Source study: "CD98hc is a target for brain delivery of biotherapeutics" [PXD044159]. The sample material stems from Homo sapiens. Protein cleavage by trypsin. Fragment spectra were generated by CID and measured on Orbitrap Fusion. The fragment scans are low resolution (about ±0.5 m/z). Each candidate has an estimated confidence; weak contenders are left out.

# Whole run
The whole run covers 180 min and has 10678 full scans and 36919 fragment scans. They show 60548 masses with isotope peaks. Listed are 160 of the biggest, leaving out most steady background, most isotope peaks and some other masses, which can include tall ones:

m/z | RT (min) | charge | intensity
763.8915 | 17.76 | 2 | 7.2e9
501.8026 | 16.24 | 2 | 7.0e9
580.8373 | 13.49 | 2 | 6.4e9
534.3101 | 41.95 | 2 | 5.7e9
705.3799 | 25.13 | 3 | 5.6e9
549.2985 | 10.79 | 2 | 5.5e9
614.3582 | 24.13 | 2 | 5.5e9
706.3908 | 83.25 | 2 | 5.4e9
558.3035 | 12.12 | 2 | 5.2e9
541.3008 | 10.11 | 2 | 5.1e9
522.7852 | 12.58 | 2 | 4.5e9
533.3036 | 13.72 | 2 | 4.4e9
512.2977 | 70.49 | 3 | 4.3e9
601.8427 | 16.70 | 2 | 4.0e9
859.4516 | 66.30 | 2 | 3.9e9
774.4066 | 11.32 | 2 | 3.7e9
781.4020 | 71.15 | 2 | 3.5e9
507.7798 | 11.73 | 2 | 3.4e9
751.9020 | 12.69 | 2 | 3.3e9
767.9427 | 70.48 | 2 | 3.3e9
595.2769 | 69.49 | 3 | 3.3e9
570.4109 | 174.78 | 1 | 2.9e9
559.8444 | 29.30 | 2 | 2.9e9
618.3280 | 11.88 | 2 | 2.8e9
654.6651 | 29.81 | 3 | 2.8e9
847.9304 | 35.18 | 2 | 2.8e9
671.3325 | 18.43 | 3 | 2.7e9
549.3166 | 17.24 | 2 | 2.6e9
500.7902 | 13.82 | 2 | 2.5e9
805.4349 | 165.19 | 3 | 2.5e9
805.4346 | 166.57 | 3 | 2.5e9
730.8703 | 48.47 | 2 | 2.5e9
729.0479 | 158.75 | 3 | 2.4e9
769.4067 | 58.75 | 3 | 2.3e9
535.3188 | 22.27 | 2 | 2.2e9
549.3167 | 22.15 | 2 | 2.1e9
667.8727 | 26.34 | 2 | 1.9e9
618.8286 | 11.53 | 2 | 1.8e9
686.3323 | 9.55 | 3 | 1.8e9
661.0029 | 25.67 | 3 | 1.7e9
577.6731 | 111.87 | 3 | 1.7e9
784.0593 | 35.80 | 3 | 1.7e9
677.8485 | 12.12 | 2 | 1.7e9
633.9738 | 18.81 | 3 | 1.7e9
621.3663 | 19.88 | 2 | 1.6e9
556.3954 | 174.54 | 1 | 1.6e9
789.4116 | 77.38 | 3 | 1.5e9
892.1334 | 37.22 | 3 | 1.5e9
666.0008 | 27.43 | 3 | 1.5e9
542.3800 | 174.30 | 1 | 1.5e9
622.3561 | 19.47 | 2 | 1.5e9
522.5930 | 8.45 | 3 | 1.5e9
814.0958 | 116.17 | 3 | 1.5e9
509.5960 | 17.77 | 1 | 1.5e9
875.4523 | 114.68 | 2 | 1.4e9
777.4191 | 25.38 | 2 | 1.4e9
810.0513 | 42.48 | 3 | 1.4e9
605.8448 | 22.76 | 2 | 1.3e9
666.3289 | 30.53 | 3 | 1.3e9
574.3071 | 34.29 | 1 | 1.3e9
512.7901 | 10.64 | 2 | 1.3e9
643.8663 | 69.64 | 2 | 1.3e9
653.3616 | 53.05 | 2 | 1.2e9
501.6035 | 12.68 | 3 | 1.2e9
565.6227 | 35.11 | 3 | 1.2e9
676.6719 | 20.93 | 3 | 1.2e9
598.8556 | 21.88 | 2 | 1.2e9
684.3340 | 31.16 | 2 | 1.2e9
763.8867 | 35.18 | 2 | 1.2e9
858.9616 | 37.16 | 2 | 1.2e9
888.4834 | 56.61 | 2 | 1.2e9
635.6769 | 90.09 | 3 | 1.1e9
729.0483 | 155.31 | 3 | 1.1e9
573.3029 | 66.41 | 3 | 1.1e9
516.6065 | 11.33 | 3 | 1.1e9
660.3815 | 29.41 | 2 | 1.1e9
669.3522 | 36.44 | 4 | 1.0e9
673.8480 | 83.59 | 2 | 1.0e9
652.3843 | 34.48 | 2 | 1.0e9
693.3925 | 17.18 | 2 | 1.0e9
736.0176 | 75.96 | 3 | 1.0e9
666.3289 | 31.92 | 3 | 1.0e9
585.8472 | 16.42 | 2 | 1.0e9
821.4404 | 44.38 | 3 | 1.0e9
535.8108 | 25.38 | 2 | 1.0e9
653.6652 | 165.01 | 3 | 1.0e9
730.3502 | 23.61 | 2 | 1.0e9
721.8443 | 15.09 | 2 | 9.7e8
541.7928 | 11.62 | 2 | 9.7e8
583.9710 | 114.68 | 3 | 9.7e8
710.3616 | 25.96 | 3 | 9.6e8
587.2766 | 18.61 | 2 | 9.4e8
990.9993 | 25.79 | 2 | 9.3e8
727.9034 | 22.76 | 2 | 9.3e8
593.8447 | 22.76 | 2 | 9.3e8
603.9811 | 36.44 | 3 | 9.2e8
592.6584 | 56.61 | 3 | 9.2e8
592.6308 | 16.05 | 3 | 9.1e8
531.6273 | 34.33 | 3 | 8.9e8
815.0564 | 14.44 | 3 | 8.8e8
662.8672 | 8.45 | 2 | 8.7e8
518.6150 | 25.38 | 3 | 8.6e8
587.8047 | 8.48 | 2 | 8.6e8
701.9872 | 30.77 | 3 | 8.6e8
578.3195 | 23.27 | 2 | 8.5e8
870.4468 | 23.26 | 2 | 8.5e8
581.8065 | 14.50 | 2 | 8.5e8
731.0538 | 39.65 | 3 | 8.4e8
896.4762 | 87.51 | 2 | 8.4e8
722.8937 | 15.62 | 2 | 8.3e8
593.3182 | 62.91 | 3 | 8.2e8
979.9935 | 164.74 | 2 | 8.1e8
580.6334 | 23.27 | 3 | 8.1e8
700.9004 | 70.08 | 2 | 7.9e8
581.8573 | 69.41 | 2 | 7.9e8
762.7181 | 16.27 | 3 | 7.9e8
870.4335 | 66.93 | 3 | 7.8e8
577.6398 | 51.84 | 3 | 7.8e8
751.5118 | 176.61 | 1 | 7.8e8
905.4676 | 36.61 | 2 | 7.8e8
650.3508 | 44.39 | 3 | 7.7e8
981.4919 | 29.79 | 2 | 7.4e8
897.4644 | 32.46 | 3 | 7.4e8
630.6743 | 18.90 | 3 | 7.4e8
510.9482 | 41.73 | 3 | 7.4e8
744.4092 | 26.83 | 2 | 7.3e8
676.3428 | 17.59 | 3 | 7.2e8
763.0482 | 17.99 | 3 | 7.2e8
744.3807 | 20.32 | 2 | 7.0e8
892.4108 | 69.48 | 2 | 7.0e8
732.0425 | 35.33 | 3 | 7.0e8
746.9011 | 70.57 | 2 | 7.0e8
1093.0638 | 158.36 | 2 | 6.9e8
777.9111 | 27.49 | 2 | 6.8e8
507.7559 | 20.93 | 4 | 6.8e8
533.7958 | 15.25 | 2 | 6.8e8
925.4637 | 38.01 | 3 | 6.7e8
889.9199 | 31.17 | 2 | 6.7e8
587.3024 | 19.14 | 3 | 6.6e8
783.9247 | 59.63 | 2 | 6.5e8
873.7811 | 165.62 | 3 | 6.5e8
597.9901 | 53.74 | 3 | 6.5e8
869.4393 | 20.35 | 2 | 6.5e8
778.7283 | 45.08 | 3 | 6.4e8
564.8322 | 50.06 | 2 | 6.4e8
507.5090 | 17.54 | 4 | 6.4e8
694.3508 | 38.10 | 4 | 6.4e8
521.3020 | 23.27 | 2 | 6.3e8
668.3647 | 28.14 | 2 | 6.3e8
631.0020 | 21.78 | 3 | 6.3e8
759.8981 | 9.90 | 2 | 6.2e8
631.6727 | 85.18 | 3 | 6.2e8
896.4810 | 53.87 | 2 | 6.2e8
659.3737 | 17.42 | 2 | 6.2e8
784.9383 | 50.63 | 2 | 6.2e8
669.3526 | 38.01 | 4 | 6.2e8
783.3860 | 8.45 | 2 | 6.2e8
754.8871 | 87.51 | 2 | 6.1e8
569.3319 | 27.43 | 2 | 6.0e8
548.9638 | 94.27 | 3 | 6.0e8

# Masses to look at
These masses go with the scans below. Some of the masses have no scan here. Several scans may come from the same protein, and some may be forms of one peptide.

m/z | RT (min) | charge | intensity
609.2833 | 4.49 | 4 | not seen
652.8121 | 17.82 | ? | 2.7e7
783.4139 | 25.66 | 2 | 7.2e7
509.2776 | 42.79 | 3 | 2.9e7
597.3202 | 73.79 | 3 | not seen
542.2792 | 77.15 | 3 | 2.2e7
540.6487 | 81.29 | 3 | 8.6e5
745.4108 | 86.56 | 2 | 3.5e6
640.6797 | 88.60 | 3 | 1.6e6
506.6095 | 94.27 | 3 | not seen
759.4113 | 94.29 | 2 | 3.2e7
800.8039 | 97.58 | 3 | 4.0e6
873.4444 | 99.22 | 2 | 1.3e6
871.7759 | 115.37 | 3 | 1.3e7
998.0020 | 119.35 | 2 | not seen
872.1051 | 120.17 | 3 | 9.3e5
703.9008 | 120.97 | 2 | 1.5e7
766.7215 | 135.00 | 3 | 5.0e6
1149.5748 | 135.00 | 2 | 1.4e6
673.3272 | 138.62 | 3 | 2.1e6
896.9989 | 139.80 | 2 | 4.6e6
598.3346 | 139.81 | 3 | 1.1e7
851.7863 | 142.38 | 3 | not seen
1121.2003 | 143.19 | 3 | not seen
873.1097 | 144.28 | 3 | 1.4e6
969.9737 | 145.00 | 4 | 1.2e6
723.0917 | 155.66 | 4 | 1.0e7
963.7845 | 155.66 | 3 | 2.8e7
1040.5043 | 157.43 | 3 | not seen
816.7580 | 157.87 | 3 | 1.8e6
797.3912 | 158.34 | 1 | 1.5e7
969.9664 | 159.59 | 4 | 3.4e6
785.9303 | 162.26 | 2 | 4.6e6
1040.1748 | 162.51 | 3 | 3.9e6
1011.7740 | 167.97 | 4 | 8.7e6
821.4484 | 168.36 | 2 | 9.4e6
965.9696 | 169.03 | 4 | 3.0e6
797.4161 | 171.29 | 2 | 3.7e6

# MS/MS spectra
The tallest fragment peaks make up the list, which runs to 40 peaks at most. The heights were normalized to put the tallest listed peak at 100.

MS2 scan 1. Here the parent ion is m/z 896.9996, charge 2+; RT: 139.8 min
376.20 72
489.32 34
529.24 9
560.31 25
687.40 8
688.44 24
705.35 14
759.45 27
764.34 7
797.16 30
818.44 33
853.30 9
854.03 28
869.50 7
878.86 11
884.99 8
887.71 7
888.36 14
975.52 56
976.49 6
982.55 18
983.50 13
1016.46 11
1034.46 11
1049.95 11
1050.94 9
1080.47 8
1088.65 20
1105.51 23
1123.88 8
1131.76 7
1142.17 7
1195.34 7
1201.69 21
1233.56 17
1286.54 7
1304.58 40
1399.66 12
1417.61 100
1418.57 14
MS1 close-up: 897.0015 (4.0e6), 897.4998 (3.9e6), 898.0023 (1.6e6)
Fragment ions:
b13	1417.61
y1	376.20
y7	975.52
b12	1304.58
y2	489.32
b7	818.44
y5	759.45
y3	560.31
y4	688.44
b10	1105.51
y9	1201.69
y8	1088.65
b11	1233.56
b13+i	1418.57
b6	705.35
b13-H2O	1399.66
b9	1034.46
b9-H2O	1016.46
b6-H2O	687.40
b12-H2O	1286.54
y7+i	976.49
Best match: EEYAVLISEAQAIK(+229.16)
Chance of being right: 99%
Source protein: Cytoplasmic dynein 1 heavy chain 1 (DYNC1H1, Q14204)

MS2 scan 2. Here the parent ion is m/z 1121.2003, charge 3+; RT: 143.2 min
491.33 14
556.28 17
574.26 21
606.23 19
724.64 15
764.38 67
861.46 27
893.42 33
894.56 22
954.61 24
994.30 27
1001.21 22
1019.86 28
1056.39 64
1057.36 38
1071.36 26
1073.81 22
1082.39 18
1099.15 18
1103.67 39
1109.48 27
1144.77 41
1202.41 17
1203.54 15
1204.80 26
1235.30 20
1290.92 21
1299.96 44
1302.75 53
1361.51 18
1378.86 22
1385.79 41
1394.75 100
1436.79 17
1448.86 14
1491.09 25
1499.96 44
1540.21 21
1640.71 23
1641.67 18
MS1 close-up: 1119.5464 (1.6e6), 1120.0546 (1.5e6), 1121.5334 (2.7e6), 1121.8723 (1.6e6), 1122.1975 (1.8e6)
Fragment ions:
y24^2	1394.75
y5	764.38
y7	1056.39
y22^2	1302.75
b24^2	1299.96
y26^2	1499.96
b22-H2O^2	1144.77
y7+i	1057.36
y6	893.42
y14^2	861.46
y20^2	1204.80
b9	954.61
b15	1640.71
y6+i	894.56
b19^2	1001.21
b26^2	1378.86
b5	574.26
y27-H2O^2	1540.21
b23^2	1235.30
y3	606.23
b15+i	1641.67
y10	1361.51
b5-H2O	556.28
y8	1203.54
y2	491.33
Best match: YTVPLPSPVQDSENLSGESGTFYEGTDDK(+229.16)
Chance of being right: 99%
Source protein: Microtubule-associated protein 2 (MAP2, P11137)

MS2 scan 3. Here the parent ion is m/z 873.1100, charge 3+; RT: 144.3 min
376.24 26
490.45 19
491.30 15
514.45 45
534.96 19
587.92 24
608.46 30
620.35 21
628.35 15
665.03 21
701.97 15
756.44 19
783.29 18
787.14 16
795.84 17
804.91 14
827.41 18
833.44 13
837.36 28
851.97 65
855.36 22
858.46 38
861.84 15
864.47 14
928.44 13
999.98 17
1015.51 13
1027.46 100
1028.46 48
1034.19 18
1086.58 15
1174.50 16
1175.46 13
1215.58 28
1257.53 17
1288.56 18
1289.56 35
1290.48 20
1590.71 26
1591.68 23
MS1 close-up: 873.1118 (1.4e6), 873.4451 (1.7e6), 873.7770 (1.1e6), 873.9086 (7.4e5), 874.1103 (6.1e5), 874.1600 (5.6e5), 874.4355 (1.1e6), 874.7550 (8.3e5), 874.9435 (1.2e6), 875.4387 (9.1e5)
Fragment ions:
y6	1027.46
y6+i	1028.46
y6^2	514.45
y8	1289.56
b11^2	608.46
b11	1215.58
y1	376.24
b14	1590.71
y7^2	587.92
b14+i	1591.68
b12^2	665.03
y3	620.35
y8+i	1290.48
b6	756.44
b10-H2O^2	534.96
y4	783.29
b7	827.41
b17^2	999.98
b14^2	795.84
y7	1174.50
b14-H2O^2	787.14
b10	1086.58
b4	628.35
y2	491.30
y9^2	701.97
b8	928.44
y7+i	1175.46
b9	1015.51
Best match: (+229.16)-IEGVGAATSAELDM(+15.99)PFYEDK(+229.16)
Chance of being right: 99%
Source protein: Microtubule-associated protein 2 (MAP2, P11137)

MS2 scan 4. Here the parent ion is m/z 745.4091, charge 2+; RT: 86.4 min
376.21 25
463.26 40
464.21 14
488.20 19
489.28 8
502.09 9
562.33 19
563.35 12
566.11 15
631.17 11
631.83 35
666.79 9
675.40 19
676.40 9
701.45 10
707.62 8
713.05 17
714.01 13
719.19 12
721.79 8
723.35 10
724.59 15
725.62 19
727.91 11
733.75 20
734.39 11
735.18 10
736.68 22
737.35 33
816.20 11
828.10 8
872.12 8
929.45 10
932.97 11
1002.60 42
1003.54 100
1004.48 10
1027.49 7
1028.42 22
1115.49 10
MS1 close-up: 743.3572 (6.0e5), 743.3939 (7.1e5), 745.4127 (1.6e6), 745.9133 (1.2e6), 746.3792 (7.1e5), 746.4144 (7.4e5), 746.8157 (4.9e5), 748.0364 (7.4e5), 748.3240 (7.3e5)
Fragment ions:
y7	1002.60
y2	463.26
y9^2	631.83
precursor-NH3^2	737.35
y1	376.21
y4	675.40
b4	488.20
y3	562.33
y2+i	464.21
y4+i	676.40
b4+i	489.28
b9	1027.49
Best match: VEMQPTELVSK(+229.16)
Chance of being right: 99%
Source protein: Band 4.1-like protein 2 (EPB41L2, O43491)

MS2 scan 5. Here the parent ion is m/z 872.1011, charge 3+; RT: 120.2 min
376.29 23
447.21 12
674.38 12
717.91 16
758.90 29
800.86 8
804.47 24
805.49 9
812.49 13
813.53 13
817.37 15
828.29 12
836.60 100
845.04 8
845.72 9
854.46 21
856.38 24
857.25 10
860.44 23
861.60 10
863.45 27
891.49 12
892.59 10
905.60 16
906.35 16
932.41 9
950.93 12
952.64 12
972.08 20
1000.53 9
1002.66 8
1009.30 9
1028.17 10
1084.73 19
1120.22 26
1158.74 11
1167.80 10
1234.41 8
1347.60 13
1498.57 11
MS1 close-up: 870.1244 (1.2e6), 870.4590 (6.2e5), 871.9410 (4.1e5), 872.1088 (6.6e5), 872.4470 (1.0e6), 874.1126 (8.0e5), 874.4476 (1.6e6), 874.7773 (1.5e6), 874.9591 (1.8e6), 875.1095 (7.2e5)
Fragment ions:
b19^2	1120.22
y5 or b6	804.47
y1	376.29
b18^2	1084.73
y14^2 or b15^2	906.35
b12^2	717.91
b11	1347.60
y6	891.49
y2	447.21
b11^2	674.38
b17^2	1028.17
b10	1234.41
Best match: (+229.16)-ATGEESTQ(+0.98)AEISC(+57.02)ESPFLAK(+229.16)
Chance of being right: 40%
Source protein: Microtubule-associated protein 2 (MAP2, P11137), if the peptide is right

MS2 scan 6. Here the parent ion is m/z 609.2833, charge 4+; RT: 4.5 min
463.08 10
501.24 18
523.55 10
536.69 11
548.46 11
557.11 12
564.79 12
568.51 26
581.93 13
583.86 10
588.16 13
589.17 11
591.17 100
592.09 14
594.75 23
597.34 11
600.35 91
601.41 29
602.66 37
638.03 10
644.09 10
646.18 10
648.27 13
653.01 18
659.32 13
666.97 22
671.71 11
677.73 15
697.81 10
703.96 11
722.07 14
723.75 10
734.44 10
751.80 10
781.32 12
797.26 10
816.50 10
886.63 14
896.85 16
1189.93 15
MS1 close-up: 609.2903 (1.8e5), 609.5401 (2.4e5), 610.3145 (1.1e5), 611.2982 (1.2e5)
Fragment ions: none
Best match: no reliable match

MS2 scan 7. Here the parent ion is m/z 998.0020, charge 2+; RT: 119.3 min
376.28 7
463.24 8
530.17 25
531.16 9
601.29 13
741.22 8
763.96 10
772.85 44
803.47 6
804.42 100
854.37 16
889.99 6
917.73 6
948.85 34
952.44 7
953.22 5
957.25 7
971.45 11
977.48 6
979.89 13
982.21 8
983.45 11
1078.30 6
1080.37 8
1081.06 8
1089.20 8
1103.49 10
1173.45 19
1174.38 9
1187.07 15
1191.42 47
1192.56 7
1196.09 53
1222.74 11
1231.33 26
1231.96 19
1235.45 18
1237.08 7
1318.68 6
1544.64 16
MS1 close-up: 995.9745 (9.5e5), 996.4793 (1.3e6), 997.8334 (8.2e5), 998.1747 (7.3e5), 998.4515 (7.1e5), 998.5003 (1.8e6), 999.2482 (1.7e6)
Fragment ions:
y5	804.42
b11	1191.42
y12^2	772.85
b5-H2O	530.17
b11-H2O	1173.45
y13^2	854.37
y12	1544.64
y7-NH3	971.45
y12-H2O^2	763.96
y8	1103.49
b5-H2O+i	531.16
y2	463.24
y1	376.28
b11+i	1192.56
y10	1318.68
b10	1078.30
y14^2	889.99
Best match: DTAYPETNDAIPMISK(+229.16)
Chance of being right: 99%
Source protein: Structural maintenance of chromosomes protein 3 (SMC3, Q9UQE7)

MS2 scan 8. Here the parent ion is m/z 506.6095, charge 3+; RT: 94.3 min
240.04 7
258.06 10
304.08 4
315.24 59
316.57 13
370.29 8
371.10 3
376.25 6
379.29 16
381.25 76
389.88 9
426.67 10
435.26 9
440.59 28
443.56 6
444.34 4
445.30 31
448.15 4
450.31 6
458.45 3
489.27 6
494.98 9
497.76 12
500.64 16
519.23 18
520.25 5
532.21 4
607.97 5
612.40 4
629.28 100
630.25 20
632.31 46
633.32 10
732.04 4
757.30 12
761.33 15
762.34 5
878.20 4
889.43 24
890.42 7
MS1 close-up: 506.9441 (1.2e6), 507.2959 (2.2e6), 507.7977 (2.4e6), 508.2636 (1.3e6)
Fragment ions:
y5	629.28
b5^2	381.25
y5^2	315.24
b4	632.31
b6^2	445.30
b6	889.43
y5+i	630.25
b3	519.23
y6^2	379.29
b5	761.33
y6	757.30
b4+i	633.32
y6-H2O^2	370.29
b6+i	890.42
y7^2	443.56
b3+i	520.25
b9^2	607.97
b5+i	762.34
y4	532.21
y2	304.08
b2	448.15
Best match: (+229.16)-FAALEQPEVER
Chance of being right: 99%
Source protein: Microtubule-associated protein 2 (MAP2, P11137)

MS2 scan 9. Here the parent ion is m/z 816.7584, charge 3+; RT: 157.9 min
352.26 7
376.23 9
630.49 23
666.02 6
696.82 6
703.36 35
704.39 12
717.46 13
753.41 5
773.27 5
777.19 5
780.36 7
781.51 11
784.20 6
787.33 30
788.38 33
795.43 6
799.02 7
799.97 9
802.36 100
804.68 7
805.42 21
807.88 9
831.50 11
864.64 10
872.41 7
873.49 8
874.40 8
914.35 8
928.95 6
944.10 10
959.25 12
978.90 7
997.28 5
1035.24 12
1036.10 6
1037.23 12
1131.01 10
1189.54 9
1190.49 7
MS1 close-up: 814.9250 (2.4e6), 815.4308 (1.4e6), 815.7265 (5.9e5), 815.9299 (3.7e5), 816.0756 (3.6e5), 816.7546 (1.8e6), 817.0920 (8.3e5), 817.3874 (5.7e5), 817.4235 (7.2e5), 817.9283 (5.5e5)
Fragment ions:
y4	703.36
y12^2	788.38
b7	787.33
y9^2	630.49
b19^2	1037.23
y4+i	704.39
y5 or y13^2	831.50
b16-H2O^2	864.64
y1	376.23
b11	1189.54
b8	874.40
b11+i	1190.49
y4^2	352.26
y10^2	666.02
Best match: NEIVTETSPFAPAFLQPDDK(+229.16)
Chance of being right: 90%
Source protein: Microtubule-associated protein 2 (MAP2, P11137)

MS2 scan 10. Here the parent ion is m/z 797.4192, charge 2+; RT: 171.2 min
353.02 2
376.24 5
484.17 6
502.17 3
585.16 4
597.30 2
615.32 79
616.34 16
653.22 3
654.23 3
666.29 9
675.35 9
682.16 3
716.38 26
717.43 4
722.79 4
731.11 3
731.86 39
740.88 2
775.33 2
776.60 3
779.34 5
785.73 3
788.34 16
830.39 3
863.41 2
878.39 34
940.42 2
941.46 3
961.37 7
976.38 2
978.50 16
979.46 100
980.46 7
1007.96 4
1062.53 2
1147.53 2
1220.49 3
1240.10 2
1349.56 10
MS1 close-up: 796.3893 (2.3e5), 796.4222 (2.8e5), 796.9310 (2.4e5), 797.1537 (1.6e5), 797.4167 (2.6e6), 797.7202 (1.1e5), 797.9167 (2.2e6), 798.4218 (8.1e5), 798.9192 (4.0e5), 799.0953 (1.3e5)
Fragment ions:
b7	979.46
y6	615.32
b6	878.39
y7	716.38
precursor-H2O^2	788.34
y9	978.50
b4	616.34
b11	1349.56
b7+i	980.46
b7-H2O	961.37
y7+i	717.43
b10	1220.49
y8	863.41
y6-H2O	597.30
Best match: (+229.16)-DGTIDFTPGSELL
Chance of being right: 90%
Source protein: Unconventional myosin-Ic (MYO1C, O00159)

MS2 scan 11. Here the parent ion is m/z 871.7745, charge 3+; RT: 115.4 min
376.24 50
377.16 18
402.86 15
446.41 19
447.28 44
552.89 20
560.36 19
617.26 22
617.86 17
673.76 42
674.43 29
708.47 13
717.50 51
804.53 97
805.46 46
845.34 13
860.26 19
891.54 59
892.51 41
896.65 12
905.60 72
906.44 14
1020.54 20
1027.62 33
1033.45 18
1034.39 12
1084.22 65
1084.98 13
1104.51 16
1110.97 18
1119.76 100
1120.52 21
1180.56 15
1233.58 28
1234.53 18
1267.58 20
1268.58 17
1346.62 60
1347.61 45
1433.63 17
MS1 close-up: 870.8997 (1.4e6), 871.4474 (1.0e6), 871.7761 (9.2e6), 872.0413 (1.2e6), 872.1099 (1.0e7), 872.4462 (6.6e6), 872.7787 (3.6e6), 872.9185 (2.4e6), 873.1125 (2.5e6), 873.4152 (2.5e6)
Fragment ions:
b19^2	1119.76
y5	804.53
y14^2 or b15^2	905.60
b18^2	1084.22
b11	1346.62
y6	891.54
b12^2	717.50
y1	376.24
y5+i	805.46
b11+i	1347.61
y2	447.28
b11^2	673.76
y6+i	892.51
b17^2	1027.62
b10	1233.58
b10^2	617.26
y7	1020.54
y9	1267.58
b9^2	552.89
y3	560.36
y6^2	446.41
b8	1033.45
y1+i	377.16
b19-H2O^2 or b19-NH3^2	1110.97
b10+i	1234.53
y9+i	1268.58
b12	1433.63
b9	1104.51
y5^2 or b6^2	402.86
y8	1180.56
b12-H2O^2	708.47
y14-H2O^2 or b15-H2O^2	896.65
b8+i	1034.39
Best match: (+229.16)-ATGEESTQAEISC(+57.02)ESPFLAK(+229.16)
Chance of being right: 99%
Source protein: Microtubule-associated protein 2 (MAP2, P11137)

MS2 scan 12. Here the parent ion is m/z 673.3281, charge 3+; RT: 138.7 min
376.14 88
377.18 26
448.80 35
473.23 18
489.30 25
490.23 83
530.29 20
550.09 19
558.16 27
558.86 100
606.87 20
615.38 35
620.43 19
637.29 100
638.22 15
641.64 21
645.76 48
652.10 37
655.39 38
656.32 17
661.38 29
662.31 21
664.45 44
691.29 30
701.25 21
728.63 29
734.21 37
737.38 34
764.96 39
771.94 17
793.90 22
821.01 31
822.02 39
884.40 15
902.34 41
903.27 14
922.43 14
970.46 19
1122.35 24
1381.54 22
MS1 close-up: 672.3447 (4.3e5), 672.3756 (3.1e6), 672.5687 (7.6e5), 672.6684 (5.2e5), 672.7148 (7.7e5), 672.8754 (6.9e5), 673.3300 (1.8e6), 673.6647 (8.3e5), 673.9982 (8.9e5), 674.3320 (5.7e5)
Fragment ions:
y7^2	558.86
y3	637.29
y1	376.14
y2	490.23
b8	902.34
b13^2	764.96
b14^2	822.02
y5^2	448.80
y8^2	615.38
y10^2	737.38
b12^2	691.29
y1+i	377.18
b10	1122.35
y11^2	793.90
b12	1381.54
b11^2	641.64
y6^2	530.29
y2-NH3	473.23
y3+i	638.22
b8-H2O	884.40
b8+i	903.27
Best match: TDSQLEDLGYC(+57.02)VFNK(+229.16)
Chance of being right: 99%
Source protein: Microtubule-associated protein 2 (MAP2, P11137)

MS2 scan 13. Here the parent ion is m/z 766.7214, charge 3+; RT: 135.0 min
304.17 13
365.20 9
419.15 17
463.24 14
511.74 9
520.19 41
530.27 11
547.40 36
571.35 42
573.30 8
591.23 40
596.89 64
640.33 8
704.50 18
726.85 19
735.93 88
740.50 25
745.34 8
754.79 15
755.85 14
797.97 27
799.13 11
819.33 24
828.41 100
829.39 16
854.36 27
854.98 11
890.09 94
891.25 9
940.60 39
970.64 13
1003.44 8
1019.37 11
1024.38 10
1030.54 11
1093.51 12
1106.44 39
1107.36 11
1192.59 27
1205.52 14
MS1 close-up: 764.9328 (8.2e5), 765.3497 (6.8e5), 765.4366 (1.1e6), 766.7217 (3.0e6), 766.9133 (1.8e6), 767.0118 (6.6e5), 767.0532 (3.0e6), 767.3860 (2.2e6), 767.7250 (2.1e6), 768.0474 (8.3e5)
Fragment ions:
b5	828.41
b15^2	890.09
y14^2	735.93
b9^2	596.89
b3	571.35
y4	520.19
y5	591.23
y10	1106.44
b16^2	940.60
b8^2	547.40
b13^2	797.97
b14^2	854.36
b9	1192.59
b12^2	740.50
y7	819.33
y14-H2O^2	726.85
y3	419.15
b5+i	829.39
b6^2	463.24
y11	1205.52
y2	304.17
b8	1093.51
y10+i	1107.36
y9	1019.37
b7^2	511.74
b10^2	640.33
y5-H2O	573.30
Best match: (+229.16)-VEIPC(+57.02)PPAVSEADLATDER
Chance of being right: 99%
Source protein: Microtubule-associated protein 2 (MAP2, P11137)

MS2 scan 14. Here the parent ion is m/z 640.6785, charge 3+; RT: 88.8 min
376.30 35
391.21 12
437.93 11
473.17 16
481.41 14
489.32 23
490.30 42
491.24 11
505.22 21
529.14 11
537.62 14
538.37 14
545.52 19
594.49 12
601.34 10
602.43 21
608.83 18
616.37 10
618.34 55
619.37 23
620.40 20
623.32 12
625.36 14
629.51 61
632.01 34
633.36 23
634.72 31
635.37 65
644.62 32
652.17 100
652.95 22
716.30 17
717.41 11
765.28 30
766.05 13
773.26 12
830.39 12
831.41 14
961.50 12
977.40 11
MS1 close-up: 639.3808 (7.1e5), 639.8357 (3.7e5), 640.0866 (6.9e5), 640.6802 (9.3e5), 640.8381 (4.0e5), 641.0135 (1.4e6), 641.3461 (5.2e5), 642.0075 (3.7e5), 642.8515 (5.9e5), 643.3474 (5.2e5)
Fragment ions:
y1	376.30
y6^2	489.32
y8^2	602.43
y2	505.22
b11^2	773.26
b5	830.39
y6	977.40
y3-H2O	616.37
Best match: NNMK(+229.16)IIDP(+15.99)DEEK(+229.16)
Chance of being right: 60%
Close rivals: NNM(+15.99)K(+229.16)IIDPDEEK(+229.16) (20%)
Too few site-determining ions to place the modification firmly.
Source protein: RING-type E3 ubiquitin-protein ligase PPIL2 (PPIL2, Q13356), if the peptide is right

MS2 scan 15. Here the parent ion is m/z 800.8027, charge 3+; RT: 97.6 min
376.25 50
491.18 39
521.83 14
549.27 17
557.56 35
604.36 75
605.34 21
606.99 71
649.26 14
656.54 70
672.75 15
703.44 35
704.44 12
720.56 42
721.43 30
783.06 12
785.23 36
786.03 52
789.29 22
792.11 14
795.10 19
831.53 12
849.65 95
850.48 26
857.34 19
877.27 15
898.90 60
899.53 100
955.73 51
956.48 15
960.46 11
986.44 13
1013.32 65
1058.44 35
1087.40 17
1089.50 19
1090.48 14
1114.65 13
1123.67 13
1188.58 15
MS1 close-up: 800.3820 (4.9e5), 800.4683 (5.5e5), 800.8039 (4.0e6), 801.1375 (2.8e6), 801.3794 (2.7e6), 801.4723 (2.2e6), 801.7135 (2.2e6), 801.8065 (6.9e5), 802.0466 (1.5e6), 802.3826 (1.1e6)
Fragment ions:
b11^2	849.65
y3	604.36
b7^2	606.99
b8^2	656.54
b14^2	1013.32
b12^2	898.90
b13^2	955.73
y1	376.25
y2	491.18
b10^2	785.23
y4	703.44
b6^2	557.56
y3+i	605.34
y7	1089.50
y8	1188.58
y7+i	1090.48
b5^2	521.83
y5	831.53
y4+i	704.44
y6	960.46
Best match: (+229.16)-K(+229.16)EPTQAVVEEQVLDK(+229.16)
Chance of being right: 99%
Source protein: Band 4.1-like protein 2 (EPB41L2, O43491)

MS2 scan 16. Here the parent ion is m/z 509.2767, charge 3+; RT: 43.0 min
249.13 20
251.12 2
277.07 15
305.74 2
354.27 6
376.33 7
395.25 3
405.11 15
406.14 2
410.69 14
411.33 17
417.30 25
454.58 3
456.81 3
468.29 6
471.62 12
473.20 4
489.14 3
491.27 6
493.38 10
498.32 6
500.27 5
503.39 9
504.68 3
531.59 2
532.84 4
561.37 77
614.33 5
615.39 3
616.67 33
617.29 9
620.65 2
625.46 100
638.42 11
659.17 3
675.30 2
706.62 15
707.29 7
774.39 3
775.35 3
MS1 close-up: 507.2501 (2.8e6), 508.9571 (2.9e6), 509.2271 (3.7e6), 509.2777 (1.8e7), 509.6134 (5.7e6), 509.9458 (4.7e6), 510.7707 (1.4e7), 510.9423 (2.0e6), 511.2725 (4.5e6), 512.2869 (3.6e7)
Fragment ions:
y9^2	625.46
y8^2	561.37
y9^3	417.30
a2	249.13
b2	277.07
b3	405.11
y10^2	706.62
y5^2 or b7^2	410.69
y10^3	471.62
precursor-H2O^3	503.39
y4	707.29
y1	376.33
y6^2	468.29
y2	473.20
y7^2	532.84
b3+i	406.14
Best match: IYQGEDLPHPK(+229.16)
Chance of being right: 99%
Source protein: Atlastin-3 (ATL3, Q6DD88)

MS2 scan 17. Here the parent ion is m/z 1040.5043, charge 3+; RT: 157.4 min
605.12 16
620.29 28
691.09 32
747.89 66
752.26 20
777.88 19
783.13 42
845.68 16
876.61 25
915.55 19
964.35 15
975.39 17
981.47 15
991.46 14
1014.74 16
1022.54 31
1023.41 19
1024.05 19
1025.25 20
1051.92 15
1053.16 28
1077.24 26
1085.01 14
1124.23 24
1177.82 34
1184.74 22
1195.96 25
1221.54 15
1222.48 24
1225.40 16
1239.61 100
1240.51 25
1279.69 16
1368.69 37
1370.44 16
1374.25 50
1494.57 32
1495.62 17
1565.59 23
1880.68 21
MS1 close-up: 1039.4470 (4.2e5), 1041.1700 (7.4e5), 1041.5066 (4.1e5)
Fragment ions:
y8	1239.61
b11^2	747.89
b12^2	783.13
y9	1368.69
b11	1494.57
y8^2	620.29
b13^2	876.61
y8+i	1240.51
b7	1124.23
y8-NH3	1222.48
b12	1565.59
b18^2	1184.74
b14	1880.68
y4	752.26
y10^2	777.88
y5	915.55
b11+i	1495.62
y3	605.12
y8-H2O	1221.54
Best match: (+229.16)-SEQEEYEAEGIAWEPVQYFN(+0.98)NK(+229.16)
Chance of being right: 50%
Close rivals: (+229.16)-SEQEEYEAEGIAWEPVQYFNN(+0.98)K(+229.16) (40%)
Too few site-determining ions to place the modification firmly.
Source protein: Unconventional myosin-Ic (MYO1C, O00159)

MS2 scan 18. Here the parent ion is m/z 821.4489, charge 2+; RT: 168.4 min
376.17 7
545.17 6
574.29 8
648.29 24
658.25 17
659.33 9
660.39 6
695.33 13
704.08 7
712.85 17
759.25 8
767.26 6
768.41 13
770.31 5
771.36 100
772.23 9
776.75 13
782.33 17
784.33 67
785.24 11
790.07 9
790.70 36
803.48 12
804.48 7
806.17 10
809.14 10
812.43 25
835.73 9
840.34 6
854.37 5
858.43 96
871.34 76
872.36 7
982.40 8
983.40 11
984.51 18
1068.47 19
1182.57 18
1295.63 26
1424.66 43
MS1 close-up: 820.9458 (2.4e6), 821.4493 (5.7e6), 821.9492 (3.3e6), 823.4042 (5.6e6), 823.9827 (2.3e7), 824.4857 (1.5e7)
Fragment ions:
b5	771.36
b6	858.43
y8	871.34
y7	784.33
b11	1424.66
b10	1295.63
precursor-H2O^2	812.43
b8	1068.47
y9	984.51
b9	1182.57
b4	658.25
y7+i	785.24
b5+i	772.23
y5	574.29
y8+i	872.36
y7-NH3	767.26
b6-H2O	840.34
b3	545.17
y8-NH3	854.37
Best match: (+229.16)-GEELLSPLNLEQA
Chance of being right: 99%
Source protein: Unconventional myosin-Ic (MYO1C, O00159)

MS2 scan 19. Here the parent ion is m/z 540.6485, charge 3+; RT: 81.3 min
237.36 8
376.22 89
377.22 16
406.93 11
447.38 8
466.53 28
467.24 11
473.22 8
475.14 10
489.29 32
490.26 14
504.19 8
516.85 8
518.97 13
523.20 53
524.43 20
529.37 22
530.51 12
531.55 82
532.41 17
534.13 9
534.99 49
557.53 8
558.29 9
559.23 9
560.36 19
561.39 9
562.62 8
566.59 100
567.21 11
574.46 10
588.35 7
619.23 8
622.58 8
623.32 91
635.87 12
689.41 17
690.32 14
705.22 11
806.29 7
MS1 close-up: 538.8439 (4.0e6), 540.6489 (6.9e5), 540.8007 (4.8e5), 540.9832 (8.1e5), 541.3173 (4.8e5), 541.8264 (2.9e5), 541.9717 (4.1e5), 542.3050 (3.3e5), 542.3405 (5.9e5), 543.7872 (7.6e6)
Fragment ions:
b10^2	566.59
b11^2	623.32
y1	376.22
y7^2	523.20
precursor-H2O^3	534.99
y2	489.29
b8^2	466.53
y3	560.36
y4	689.41
y1+i	377.22
y3+i	561.39
b5-NH3	558.29
Best match: QHVPLEQVEALK(+229.16)
Chance of being right: 75%
Source protein: Uveal autoantigen with coiled-coil domains and ankyrin repeats (UACA, Q9BZF9), if the peptide is right

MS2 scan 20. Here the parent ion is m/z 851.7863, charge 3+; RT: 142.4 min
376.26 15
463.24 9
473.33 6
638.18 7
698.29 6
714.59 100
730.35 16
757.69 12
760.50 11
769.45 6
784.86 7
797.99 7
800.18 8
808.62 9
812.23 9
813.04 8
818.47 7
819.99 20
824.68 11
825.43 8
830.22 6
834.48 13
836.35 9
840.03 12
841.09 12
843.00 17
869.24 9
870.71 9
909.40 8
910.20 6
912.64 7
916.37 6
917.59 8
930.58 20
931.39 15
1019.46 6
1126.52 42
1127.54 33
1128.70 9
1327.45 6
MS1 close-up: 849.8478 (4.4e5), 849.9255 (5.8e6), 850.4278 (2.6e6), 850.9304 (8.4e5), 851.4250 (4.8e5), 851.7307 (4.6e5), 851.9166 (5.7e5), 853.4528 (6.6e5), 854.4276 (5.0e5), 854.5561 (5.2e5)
Fragment ions:
y14^2	714.59
b8	1126.52
b8+i	1127.54
b6	930.58
y5	730.35
y1	376.26
b6+i	931.39
y17^2	869.24
y16^2	812.23
y2	463.24
b17^2	912.64
y7	916.37
Best match: (+229.16)-ESELELPVPGAGGDGADPGLSK(+229.16)
Chance of being right: 90%
Source protein: Isoform 6 of RNA binding protein fox-1 homolog 2 (RBFOX2, O43251-6)

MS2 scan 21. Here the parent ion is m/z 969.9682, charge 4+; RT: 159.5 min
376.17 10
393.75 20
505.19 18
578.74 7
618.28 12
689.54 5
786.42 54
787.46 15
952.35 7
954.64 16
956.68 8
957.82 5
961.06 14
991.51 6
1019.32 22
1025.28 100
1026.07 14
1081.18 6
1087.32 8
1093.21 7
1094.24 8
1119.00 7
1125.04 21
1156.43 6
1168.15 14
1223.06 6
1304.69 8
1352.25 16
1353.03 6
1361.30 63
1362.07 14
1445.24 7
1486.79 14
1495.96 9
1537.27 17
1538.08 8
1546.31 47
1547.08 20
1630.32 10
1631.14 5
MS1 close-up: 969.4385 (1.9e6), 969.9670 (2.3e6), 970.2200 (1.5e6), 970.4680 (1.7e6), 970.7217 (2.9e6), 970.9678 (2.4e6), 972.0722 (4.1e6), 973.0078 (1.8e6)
Fragment ions:
b26^2	1361.30
y5	786.42
b30^2	1546.31
y5^2	393.75
y2	505.19
b30-H2O^2	1537.27
b26-H2O^2	1352.25
y5+i	787.46
b29-H2O^2	1486.79
y3	618.28
y1	376.17
b32^2	1630.32
b29^2	1495.96
b25^2	1304.69
y9^2	578.74
y19-H2O^2	1119.00
b28^2	1445.24
b24^2	1223.06
y4	689.54
Best match: GHDLSPLASDILTNTSGSM(+15.99)DEGDDYLPATTPALEK(+229.16)
Chance of being right: 45%
Close rivals: GHDLSP(+15.99)LASDILTNTSGSMDEGDDYLPATTPALEK(+229.16) (40%)
Too few site-determining ions to place the modification firmly.
Source protein: Microtubule-associated protein 2 (MAP2, P11137)

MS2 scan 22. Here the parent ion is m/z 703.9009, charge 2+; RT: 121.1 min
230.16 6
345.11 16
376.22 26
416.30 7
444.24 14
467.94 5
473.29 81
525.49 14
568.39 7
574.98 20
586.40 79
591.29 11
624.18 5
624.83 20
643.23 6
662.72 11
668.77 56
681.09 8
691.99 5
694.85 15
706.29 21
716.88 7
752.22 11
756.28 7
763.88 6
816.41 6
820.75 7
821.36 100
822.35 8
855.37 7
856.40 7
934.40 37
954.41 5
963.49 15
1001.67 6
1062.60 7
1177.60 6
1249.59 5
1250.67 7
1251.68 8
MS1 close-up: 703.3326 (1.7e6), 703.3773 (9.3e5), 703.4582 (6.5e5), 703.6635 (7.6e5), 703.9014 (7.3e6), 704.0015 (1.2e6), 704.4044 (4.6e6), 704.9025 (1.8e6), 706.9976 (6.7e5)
Fragment ions:
b5	821.36
y2	473.29
y3	586.40
b6	934.40
y1	376.22
b4	706.29
b1	345.11
precursor-H2O^2	694.85
y6	963.49
b2	444.24
b3	591.29
b5+i	822.35
y7	1062.60
y3-H2O	568.39
a2	416.30
y5	816.41
Best match: (+229.16)-DVFDDIPK(+229.16)
Chance of being right: 99%
Source protein: Microtubule-associated protein 2 (MAP2, P11137)

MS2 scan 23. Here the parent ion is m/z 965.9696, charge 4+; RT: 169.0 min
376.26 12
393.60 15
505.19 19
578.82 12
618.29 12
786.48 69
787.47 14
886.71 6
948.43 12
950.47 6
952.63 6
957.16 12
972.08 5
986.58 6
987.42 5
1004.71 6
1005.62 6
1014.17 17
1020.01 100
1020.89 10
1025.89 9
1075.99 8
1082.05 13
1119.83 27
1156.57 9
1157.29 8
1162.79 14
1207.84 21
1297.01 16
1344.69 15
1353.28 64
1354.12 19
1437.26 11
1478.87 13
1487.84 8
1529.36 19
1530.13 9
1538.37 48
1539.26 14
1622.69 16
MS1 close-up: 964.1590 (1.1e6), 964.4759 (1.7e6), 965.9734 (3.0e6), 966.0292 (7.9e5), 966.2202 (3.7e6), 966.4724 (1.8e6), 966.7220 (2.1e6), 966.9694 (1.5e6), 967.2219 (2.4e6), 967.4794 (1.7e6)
Fragment ions:
y5	786.48
b26^2	1353.28
b30^2	1538.37
y19^2	1119.83
b30-H2O^2	1529.36
y2	505.19
b25^2	1297.01
b16	1622.69
y5^2	393.60
y5+i	787.47
y1	376.26
y9^2	578.82
y3	618.29
b28^2	1437.26
y9	1156.57
b29^2	1487.84
b23^2	1157.29
Best match: GHDLSPLASDILTNTSGSMDEGDDYLPATTPALEK(+229.16)
Chance of being right: 90%
Source protein: Microtubule-associated protein 2 (MAP2, P11137)

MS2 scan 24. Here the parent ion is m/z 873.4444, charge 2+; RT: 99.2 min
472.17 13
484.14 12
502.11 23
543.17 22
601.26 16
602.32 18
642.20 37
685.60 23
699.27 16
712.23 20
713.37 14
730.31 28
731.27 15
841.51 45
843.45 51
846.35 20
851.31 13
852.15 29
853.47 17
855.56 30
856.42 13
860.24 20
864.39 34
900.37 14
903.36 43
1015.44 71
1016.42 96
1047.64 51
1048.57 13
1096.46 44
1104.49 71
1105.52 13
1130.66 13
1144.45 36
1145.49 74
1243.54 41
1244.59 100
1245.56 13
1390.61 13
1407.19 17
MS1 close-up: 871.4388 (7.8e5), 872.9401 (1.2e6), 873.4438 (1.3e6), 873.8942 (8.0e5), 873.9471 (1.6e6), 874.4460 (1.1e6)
Fragment ions: none
Best match: not identified

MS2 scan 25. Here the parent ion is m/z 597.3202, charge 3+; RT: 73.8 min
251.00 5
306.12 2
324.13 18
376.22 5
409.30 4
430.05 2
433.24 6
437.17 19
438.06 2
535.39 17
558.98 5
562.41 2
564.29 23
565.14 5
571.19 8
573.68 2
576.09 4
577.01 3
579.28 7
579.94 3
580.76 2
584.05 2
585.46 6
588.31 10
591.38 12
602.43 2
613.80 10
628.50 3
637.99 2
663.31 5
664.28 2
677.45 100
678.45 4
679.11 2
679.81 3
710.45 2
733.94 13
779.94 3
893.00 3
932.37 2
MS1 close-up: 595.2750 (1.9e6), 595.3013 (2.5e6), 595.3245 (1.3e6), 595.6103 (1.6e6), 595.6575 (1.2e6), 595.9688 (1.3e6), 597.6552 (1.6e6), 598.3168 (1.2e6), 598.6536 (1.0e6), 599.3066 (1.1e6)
Fragment ions:
y10^2	677.45
y3	564.29
b4	437.17
b3	324.13
y12^3	535.39
y11^2	733.94
precursor-H2O^3	591.38
b11^2	613.80
y8^2	579.28
y2	433.24
y1	376.22
y3+i	565.14
y4	663.31
b3-H2O	306.12
b4+i	438.06
y4+i	664.28
Best match: DAHIPVVEEHVMGK(+229.16)
Chance of being right: 99%
Source protein: Microtubule-associated protein 2 (MAP2, P11137)

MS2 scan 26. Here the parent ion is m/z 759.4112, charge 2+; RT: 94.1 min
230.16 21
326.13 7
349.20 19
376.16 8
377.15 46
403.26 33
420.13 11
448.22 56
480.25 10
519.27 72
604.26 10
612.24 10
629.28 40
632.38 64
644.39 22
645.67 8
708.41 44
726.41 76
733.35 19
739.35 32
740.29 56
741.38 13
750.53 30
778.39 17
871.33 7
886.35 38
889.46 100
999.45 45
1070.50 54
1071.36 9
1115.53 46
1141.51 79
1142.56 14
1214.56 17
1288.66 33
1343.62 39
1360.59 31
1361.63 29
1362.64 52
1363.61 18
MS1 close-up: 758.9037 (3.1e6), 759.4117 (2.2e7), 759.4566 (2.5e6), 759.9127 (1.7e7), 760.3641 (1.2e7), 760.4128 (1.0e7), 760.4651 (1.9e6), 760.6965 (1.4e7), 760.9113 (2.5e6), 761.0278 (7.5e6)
The same neutral mass as scan 8, at another charge and at about the same time. The peaks in common include scan 8's b2, b3, b4, b6 and y5.
Fragment ions:
b6	889.46
y10	1141.51
b3	519.27
b4	632.38
b2	448.22
y9	1070.50
b1	377.15
b8	1115.53
y8	999.45
y5	629.28
b10	1343.62
y7	886.35
y3	403.26
precursor-H2O^2	750.53
a1	349.20
a5	733.35
b9	1214.56
y10+i	1142.56
a2	420.13
y5-NH3	612.24
a4	604.26
y9+i	1071.36
b6-H2O	871.33
Best match: (+229.16)-FAALEQPEVER
Chance of being right: 99%
Source protein: Microtubule-associated protein 2 (MAP2, P11137)

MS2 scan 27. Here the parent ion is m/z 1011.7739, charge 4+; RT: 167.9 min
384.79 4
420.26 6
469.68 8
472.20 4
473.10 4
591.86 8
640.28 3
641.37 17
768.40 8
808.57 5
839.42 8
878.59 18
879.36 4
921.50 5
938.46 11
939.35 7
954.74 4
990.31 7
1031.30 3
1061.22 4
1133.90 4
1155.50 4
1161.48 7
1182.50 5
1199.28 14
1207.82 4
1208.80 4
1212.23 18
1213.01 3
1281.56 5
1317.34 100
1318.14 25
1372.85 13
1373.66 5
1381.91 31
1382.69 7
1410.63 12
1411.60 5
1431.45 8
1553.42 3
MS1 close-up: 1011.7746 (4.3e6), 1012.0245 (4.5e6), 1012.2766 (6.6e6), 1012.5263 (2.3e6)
Fragment ions:
y22^2	1317.34
y23^2	1381.91
y20^2	1212.23
y15^2 or y22^3	878.59
b10^2	641.37
y23-H2O^2	1372.85
b11	1410.63
b7	938.46
b9^2	591.86
b7^2	469.68
b6	839.42
b5	768.40
b7+i	939.35
b9	1182.50
b11+i	1411.60
b10	1281.56
b2	472.20
y26^2	1553.42
b4	640.28
Best match: (+229.16)-IEPAQAVDEVEPLPEDYYTRPVNLTEVTTLQQR picked at isotope +1
Chance of being right: 80%
Source protein: Dynactin subunit 4 (DCTN4, Q9UJW0), if the peptide is right

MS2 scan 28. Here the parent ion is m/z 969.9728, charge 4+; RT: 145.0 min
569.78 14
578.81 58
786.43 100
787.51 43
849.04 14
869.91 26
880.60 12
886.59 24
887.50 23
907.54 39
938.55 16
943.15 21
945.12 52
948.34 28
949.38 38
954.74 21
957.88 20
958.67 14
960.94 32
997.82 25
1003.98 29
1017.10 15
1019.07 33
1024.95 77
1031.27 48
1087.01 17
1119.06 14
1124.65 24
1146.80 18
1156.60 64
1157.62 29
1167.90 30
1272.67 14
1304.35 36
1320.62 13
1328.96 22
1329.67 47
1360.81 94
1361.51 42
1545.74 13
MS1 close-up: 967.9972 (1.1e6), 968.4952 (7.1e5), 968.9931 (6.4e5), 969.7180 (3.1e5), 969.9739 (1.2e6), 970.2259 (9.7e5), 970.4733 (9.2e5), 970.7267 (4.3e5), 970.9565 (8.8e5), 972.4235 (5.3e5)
Fragment ions:
y5	786.43
b26^2	1360.81
y9	1156.60
y9^2	578.81
y23^2	1329.67
y5+i	787.51
b25^2	1304.35
y9+i	1157.62
b19-H2O^2	948.34
b19^2	957.88
y19-H2O^2	1119.06
b13	1320.62
Best match: GHDLSPLASDILTNTSGSM(+15.99)DEGDDYLPATTPALEK(+229.16)
Chance of being right: 50%
Close rivals: GHDLSP(+15.99)LASDILTNTSGSMDEGDDYLPATTPALEK(+229.16) (10%)
Too few site-determining ions to place the modification firmly.
Source protein: Microtubule-associated protein 2 (MAP2, P11137), if the peptide is right

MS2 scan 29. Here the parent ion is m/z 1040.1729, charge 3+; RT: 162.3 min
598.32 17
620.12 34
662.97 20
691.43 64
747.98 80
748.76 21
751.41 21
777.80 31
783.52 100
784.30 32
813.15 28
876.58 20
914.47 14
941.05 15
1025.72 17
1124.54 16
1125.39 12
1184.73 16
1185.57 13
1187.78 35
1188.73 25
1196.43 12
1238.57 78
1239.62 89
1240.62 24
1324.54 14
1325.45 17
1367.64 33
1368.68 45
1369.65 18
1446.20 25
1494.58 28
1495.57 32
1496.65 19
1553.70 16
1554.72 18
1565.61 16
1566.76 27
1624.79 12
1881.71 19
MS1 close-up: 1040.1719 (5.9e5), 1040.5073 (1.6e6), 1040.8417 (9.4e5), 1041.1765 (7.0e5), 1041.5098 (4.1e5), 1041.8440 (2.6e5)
Fragment ions:
b12^2	783.52
b11^2	747.98
y8	1238.57
b10^2	691.43
y8^2	620.12
y9	1367.64
b11+i	1495.57
y10^2	777.80
y11^2	813.15
b11	1494.58
y4	751.41
b9^2	662.97
b13^2	876.58
y10+i	1554.72
b8^2	598.32
b7 or y7-NH3	1124.54
b12	1565.61
y10	1553.70
b18^2	1184.73
b14^2	941.05
b9	1324.54
y5	914.47
y11	1624.79
Best match: (+229.16)-SEQEEYEAEGIAWEPVQYFNNK(+229.16)
Chance of being right: 90%
Source protein: Unconventional myosin-Ic (MYO1C, O00159)

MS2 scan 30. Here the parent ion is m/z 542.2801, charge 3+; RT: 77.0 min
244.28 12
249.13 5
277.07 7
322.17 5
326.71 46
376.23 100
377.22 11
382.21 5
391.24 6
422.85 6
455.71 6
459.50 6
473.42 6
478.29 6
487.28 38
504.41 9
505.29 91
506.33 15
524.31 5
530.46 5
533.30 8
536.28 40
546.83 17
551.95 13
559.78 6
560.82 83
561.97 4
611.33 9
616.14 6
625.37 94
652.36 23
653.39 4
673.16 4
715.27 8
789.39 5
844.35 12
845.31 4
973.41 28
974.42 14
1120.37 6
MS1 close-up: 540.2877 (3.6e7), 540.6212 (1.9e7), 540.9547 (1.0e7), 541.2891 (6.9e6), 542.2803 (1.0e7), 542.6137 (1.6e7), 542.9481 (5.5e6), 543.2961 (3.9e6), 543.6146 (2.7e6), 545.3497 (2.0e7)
Fragment ions:
y1	376.23
b10^2	625.37
y2	505.29
b9^2	560.82
y3^2	326.71
precursor-H2O^3	536.28
b8^2	487.28
b8	973.41
y3	652.36
y2+i	506.33
b8+i	974.42
b9-H2O^2	551.95
b7	844.35
y1+i	377.22
b6	715.27
b5^2	277.07
y5^2	455.71
y4^2	391.24
b7^2	422.85
b8-H2O^2	478.29
b9	1120.37
b3	382.21
y3+i	653.39
b7+i	845.31
Best match: LMHVAYEEFEK(+229.16)
Chance of being right: 99%
Source protein: Cytoplasmic dynein 1 heavy chain 1 (DYNC1H1, Q14204)

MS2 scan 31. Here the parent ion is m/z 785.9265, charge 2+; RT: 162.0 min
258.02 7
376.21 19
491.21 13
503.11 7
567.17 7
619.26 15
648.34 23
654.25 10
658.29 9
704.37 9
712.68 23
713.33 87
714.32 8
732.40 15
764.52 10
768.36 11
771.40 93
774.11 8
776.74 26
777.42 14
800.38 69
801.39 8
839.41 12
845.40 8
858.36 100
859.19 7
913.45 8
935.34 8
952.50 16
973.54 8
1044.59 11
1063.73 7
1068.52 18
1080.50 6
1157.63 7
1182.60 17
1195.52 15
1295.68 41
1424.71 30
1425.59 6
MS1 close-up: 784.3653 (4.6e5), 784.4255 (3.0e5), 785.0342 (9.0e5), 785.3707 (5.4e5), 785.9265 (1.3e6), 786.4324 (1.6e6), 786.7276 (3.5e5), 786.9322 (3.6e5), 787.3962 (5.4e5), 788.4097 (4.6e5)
Compared with scan 18, this peptide measures about 71.04 Da lighter. The peaks in common include scan 18's b4, b5, b6, b8, b9, b10 and b11. Shifted by that mass: that scan's y5 to 503.11 (y4 here), y7 to 713.33 (y6 here), y8 to 800.38 (y7 here), y9 to 913.45 (y8 here).
Fragment ions:
b6	858.36
b5	771.40
y6	713.33
y7	800.38
b10	1295.68
b11	1424.71
precursor-H2O^2	776.74
b8	1068.52
b9	1182.60
b4	658.29
y7+i	801.39
y8	913.45
y6+i	714.32
b6+i	859.19
y2-H2O	258.02
y4	503.11
b11+i	1425.59
Best match: (+229.16)-GEELLSPLNLEQ
Chance of being right: 99%
Source protein: Unconventional myosin-Ic (MYO1C, O00159)

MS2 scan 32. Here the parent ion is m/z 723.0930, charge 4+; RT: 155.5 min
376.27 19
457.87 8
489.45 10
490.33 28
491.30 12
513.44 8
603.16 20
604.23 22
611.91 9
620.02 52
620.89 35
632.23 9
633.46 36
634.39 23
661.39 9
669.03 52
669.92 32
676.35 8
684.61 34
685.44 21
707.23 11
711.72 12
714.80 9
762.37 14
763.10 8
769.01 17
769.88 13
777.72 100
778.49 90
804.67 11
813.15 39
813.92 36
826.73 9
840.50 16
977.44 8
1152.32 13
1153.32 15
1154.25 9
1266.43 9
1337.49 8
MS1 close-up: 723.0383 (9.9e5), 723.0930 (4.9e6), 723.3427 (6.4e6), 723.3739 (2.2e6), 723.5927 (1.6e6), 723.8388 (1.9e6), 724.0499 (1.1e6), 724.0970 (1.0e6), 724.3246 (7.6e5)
Compared with scan 29, this peptide measures about 229.15 Da lighter. Shared peaks include that scan's y8^2, y10^2 and y11^2. Shifted by that mass, divided by the ion's charge: that scan's b11^2 to 633.46, b12^2 to 669.03, b14^2 to 826.73.
Fragment ions:
y10^2	777.72
b12^2	669.03
y8^2	620.02
y11^2	813.15
b11^2	633.46
y9^2	684.61
y2	490.33
y3	604.23
b5	603.16
y1	376.27
b10	1152.32
y2+i	491.30
b14^2	826.73
y20^2	1337.49
y5^2	457.87
Best match: SEQEEYEAEGIAWEPVQYFNNK(+229.16)
Chance of being right: 99%
Source protein: Unconventional myosin-Ic (MYO1C, O00159)

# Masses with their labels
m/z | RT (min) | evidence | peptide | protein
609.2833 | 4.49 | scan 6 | unknown | -
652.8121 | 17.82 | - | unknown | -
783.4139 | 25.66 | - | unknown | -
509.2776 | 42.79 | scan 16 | IYQGEDLPHPK(+229.16) | ATL3
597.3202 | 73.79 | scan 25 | DAHIPVVEEHVMGK(+229.16) | MAP2
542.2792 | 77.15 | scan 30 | LMHVAYEEFEK(+229.16) | DYNC1H1
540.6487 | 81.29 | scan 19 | QHVPLEQVEALK(+229.16) (uncertain) | UACA, if the peptide is right
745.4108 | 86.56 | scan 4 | VEMQPTELVSK(+229.16) | EPB41L2
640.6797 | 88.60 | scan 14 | NNMK(+229.16)IIDP(+15.99)DEEK(+229.16) (uncertain) | PPIL2, if the peptide is right
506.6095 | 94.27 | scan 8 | (+229.16)-FAALEQPEVER | MAP2
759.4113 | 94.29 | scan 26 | (+229.16)-FAALEQPEVER | MAP2
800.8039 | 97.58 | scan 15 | (+229.16)-K(+229.16)EPTQAVVEEQVLDK(+229.16) | EPB41L2
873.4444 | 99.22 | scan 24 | unknown | -
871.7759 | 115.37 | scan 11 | (+229.16)-ATGEESTQAEISC(+57.02)ESPFLAK(+229.16) | MAP2
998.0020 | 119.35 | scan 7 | DTAYPETNDAIPMISK(+229.16) | SMC3
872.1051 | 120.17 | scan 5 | (+229.16)-ATGEESTQ(+0.98)AEISC(+57.02)ESPFLAK(+229.16) (only a guess) | MAP2, if the peptide is right
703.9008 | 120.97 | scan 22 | (+229.16)-DVFDDIPK(+229.16) | MAP2
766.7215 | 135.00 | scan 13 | (+229.16)-VEIPC(+57.02)PPAVSEADLATDER | MAP2
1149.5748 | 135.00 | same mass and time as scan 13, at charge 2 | (+229.16)-VEIPC(+57.02)PPAVSEADLATDER | MAP2
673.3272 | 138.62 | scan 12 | TDSQLEDLGYC(+57.02)VFNK(+229.16) | MAP2
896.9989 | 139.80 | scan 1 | EEYAVLISEAQAIK(+229.16) | DYNC1H1
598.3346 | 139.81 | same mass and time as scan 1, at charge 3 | EEYAVLISEAQAIK(+229.16) | DYNC1H1
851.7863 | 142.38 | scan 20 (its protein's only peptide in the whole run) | (+229.16)-ESELELPVPGAGGDGADPGLSK(+229.16) | RBFOX2 (rests on one peptide)
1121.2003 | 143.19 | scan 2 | YTVPLPSPVQDSENLSGESGTFYEGTDDK(+229.16) | MAP2
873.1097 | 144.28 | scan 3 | (+229.16)-IEGVGAATSAELDM(+15.99)PFYEDK(+229.16) | MAP2
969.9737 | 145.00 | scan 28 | GHDLSPLASDILTNTSGSM(+15.99)DEGDDYLPATTPALEK(+229.16) (only a guess) | MAP2, if the peptide is right
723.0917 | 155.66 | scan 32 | SEQEEYEAEGIAWEPVQYFNNK(+229.16) | MYO1C
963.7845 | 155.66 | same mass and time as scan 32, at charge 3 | SEQEEYEAEGIAWEPVQYFNNK(+229.16) | MYO1C
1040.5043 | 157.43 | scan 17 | (+229.16)-SEQEEYEAEGIAWEPVQYFN(+0.98)NK(+229.16) (site uncertain) | MYO1C
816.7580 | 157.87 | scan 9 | NEIVTETSPFAPAFLQPDDK(+229.16) | MAP2
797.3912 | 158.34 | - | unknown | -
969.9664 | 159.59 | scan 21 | GHDLSPLASDILTNTSGSM(+15.99)DEGDDYLPATTPALEK(+229.16) (site uncertain) | MAP2
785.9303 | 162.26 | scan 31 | (+229.16)-GEELLSPLNLEQ | MYO1C
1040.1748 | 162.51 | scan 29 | (+229.16)-SEQEEYEAEGIAWEPVQYFNNK(+229.16) | MYO1C
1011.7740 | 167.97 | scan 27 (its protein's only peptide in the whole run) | (+229.16)-IEPAQAVDEVEPLPEDYYTRPVNLTEVTTLQQR picked at isotope +1 (uncertain) | DCTN4, if the peptide is right (rests on one peptide)
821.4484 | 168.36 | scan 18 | (+229.16)-GEELLSPLNLEQA | MYO1C
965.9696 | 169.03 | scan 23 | GHDLSPLASDILTNTSGSMDEGDDYLPATTPALEK(+229.16) | MAP2
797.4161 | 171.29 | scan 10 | (+229.16)-DGTIDFTPGSELL | MYO1C

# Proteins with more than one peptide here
- Scans 1 and 30: 2 peptides of Cytoplasmic dynein 1 heavy chain 1 (DYNC1H1, Q14204). These scans cover residues 401-411 and 3449-3462 of its 4646 residues.
- Scans 2, 3, 8, 9, 11, 12, 13, 21, 22, 23, 25 and 26: 10 peptides of Microtubule-associated protein 2 (MAP2, P11137). These scans cover residues 296-303, 331-350, 393-406, 547-566, 721-755, 774-793, 860-903, 1171-1189 and 1311-1321 of its 1827 residues. Scans 5 and 28 may belong here too.
- Scans 4 and 15: 2 peptides of Band 4.1-like protein 2 (EPB41L2, O43491). These scans cover residues 100-114 and 161-171 of its 1005 residues.
- Scans 10, 17, 18, 29, 31 and 32: 4 peptides of Unconventional myosin-Ic (MYO1C, O00159). These scans cover residues 362-374, 456-477 and 1032-1044 of its 1063 residues.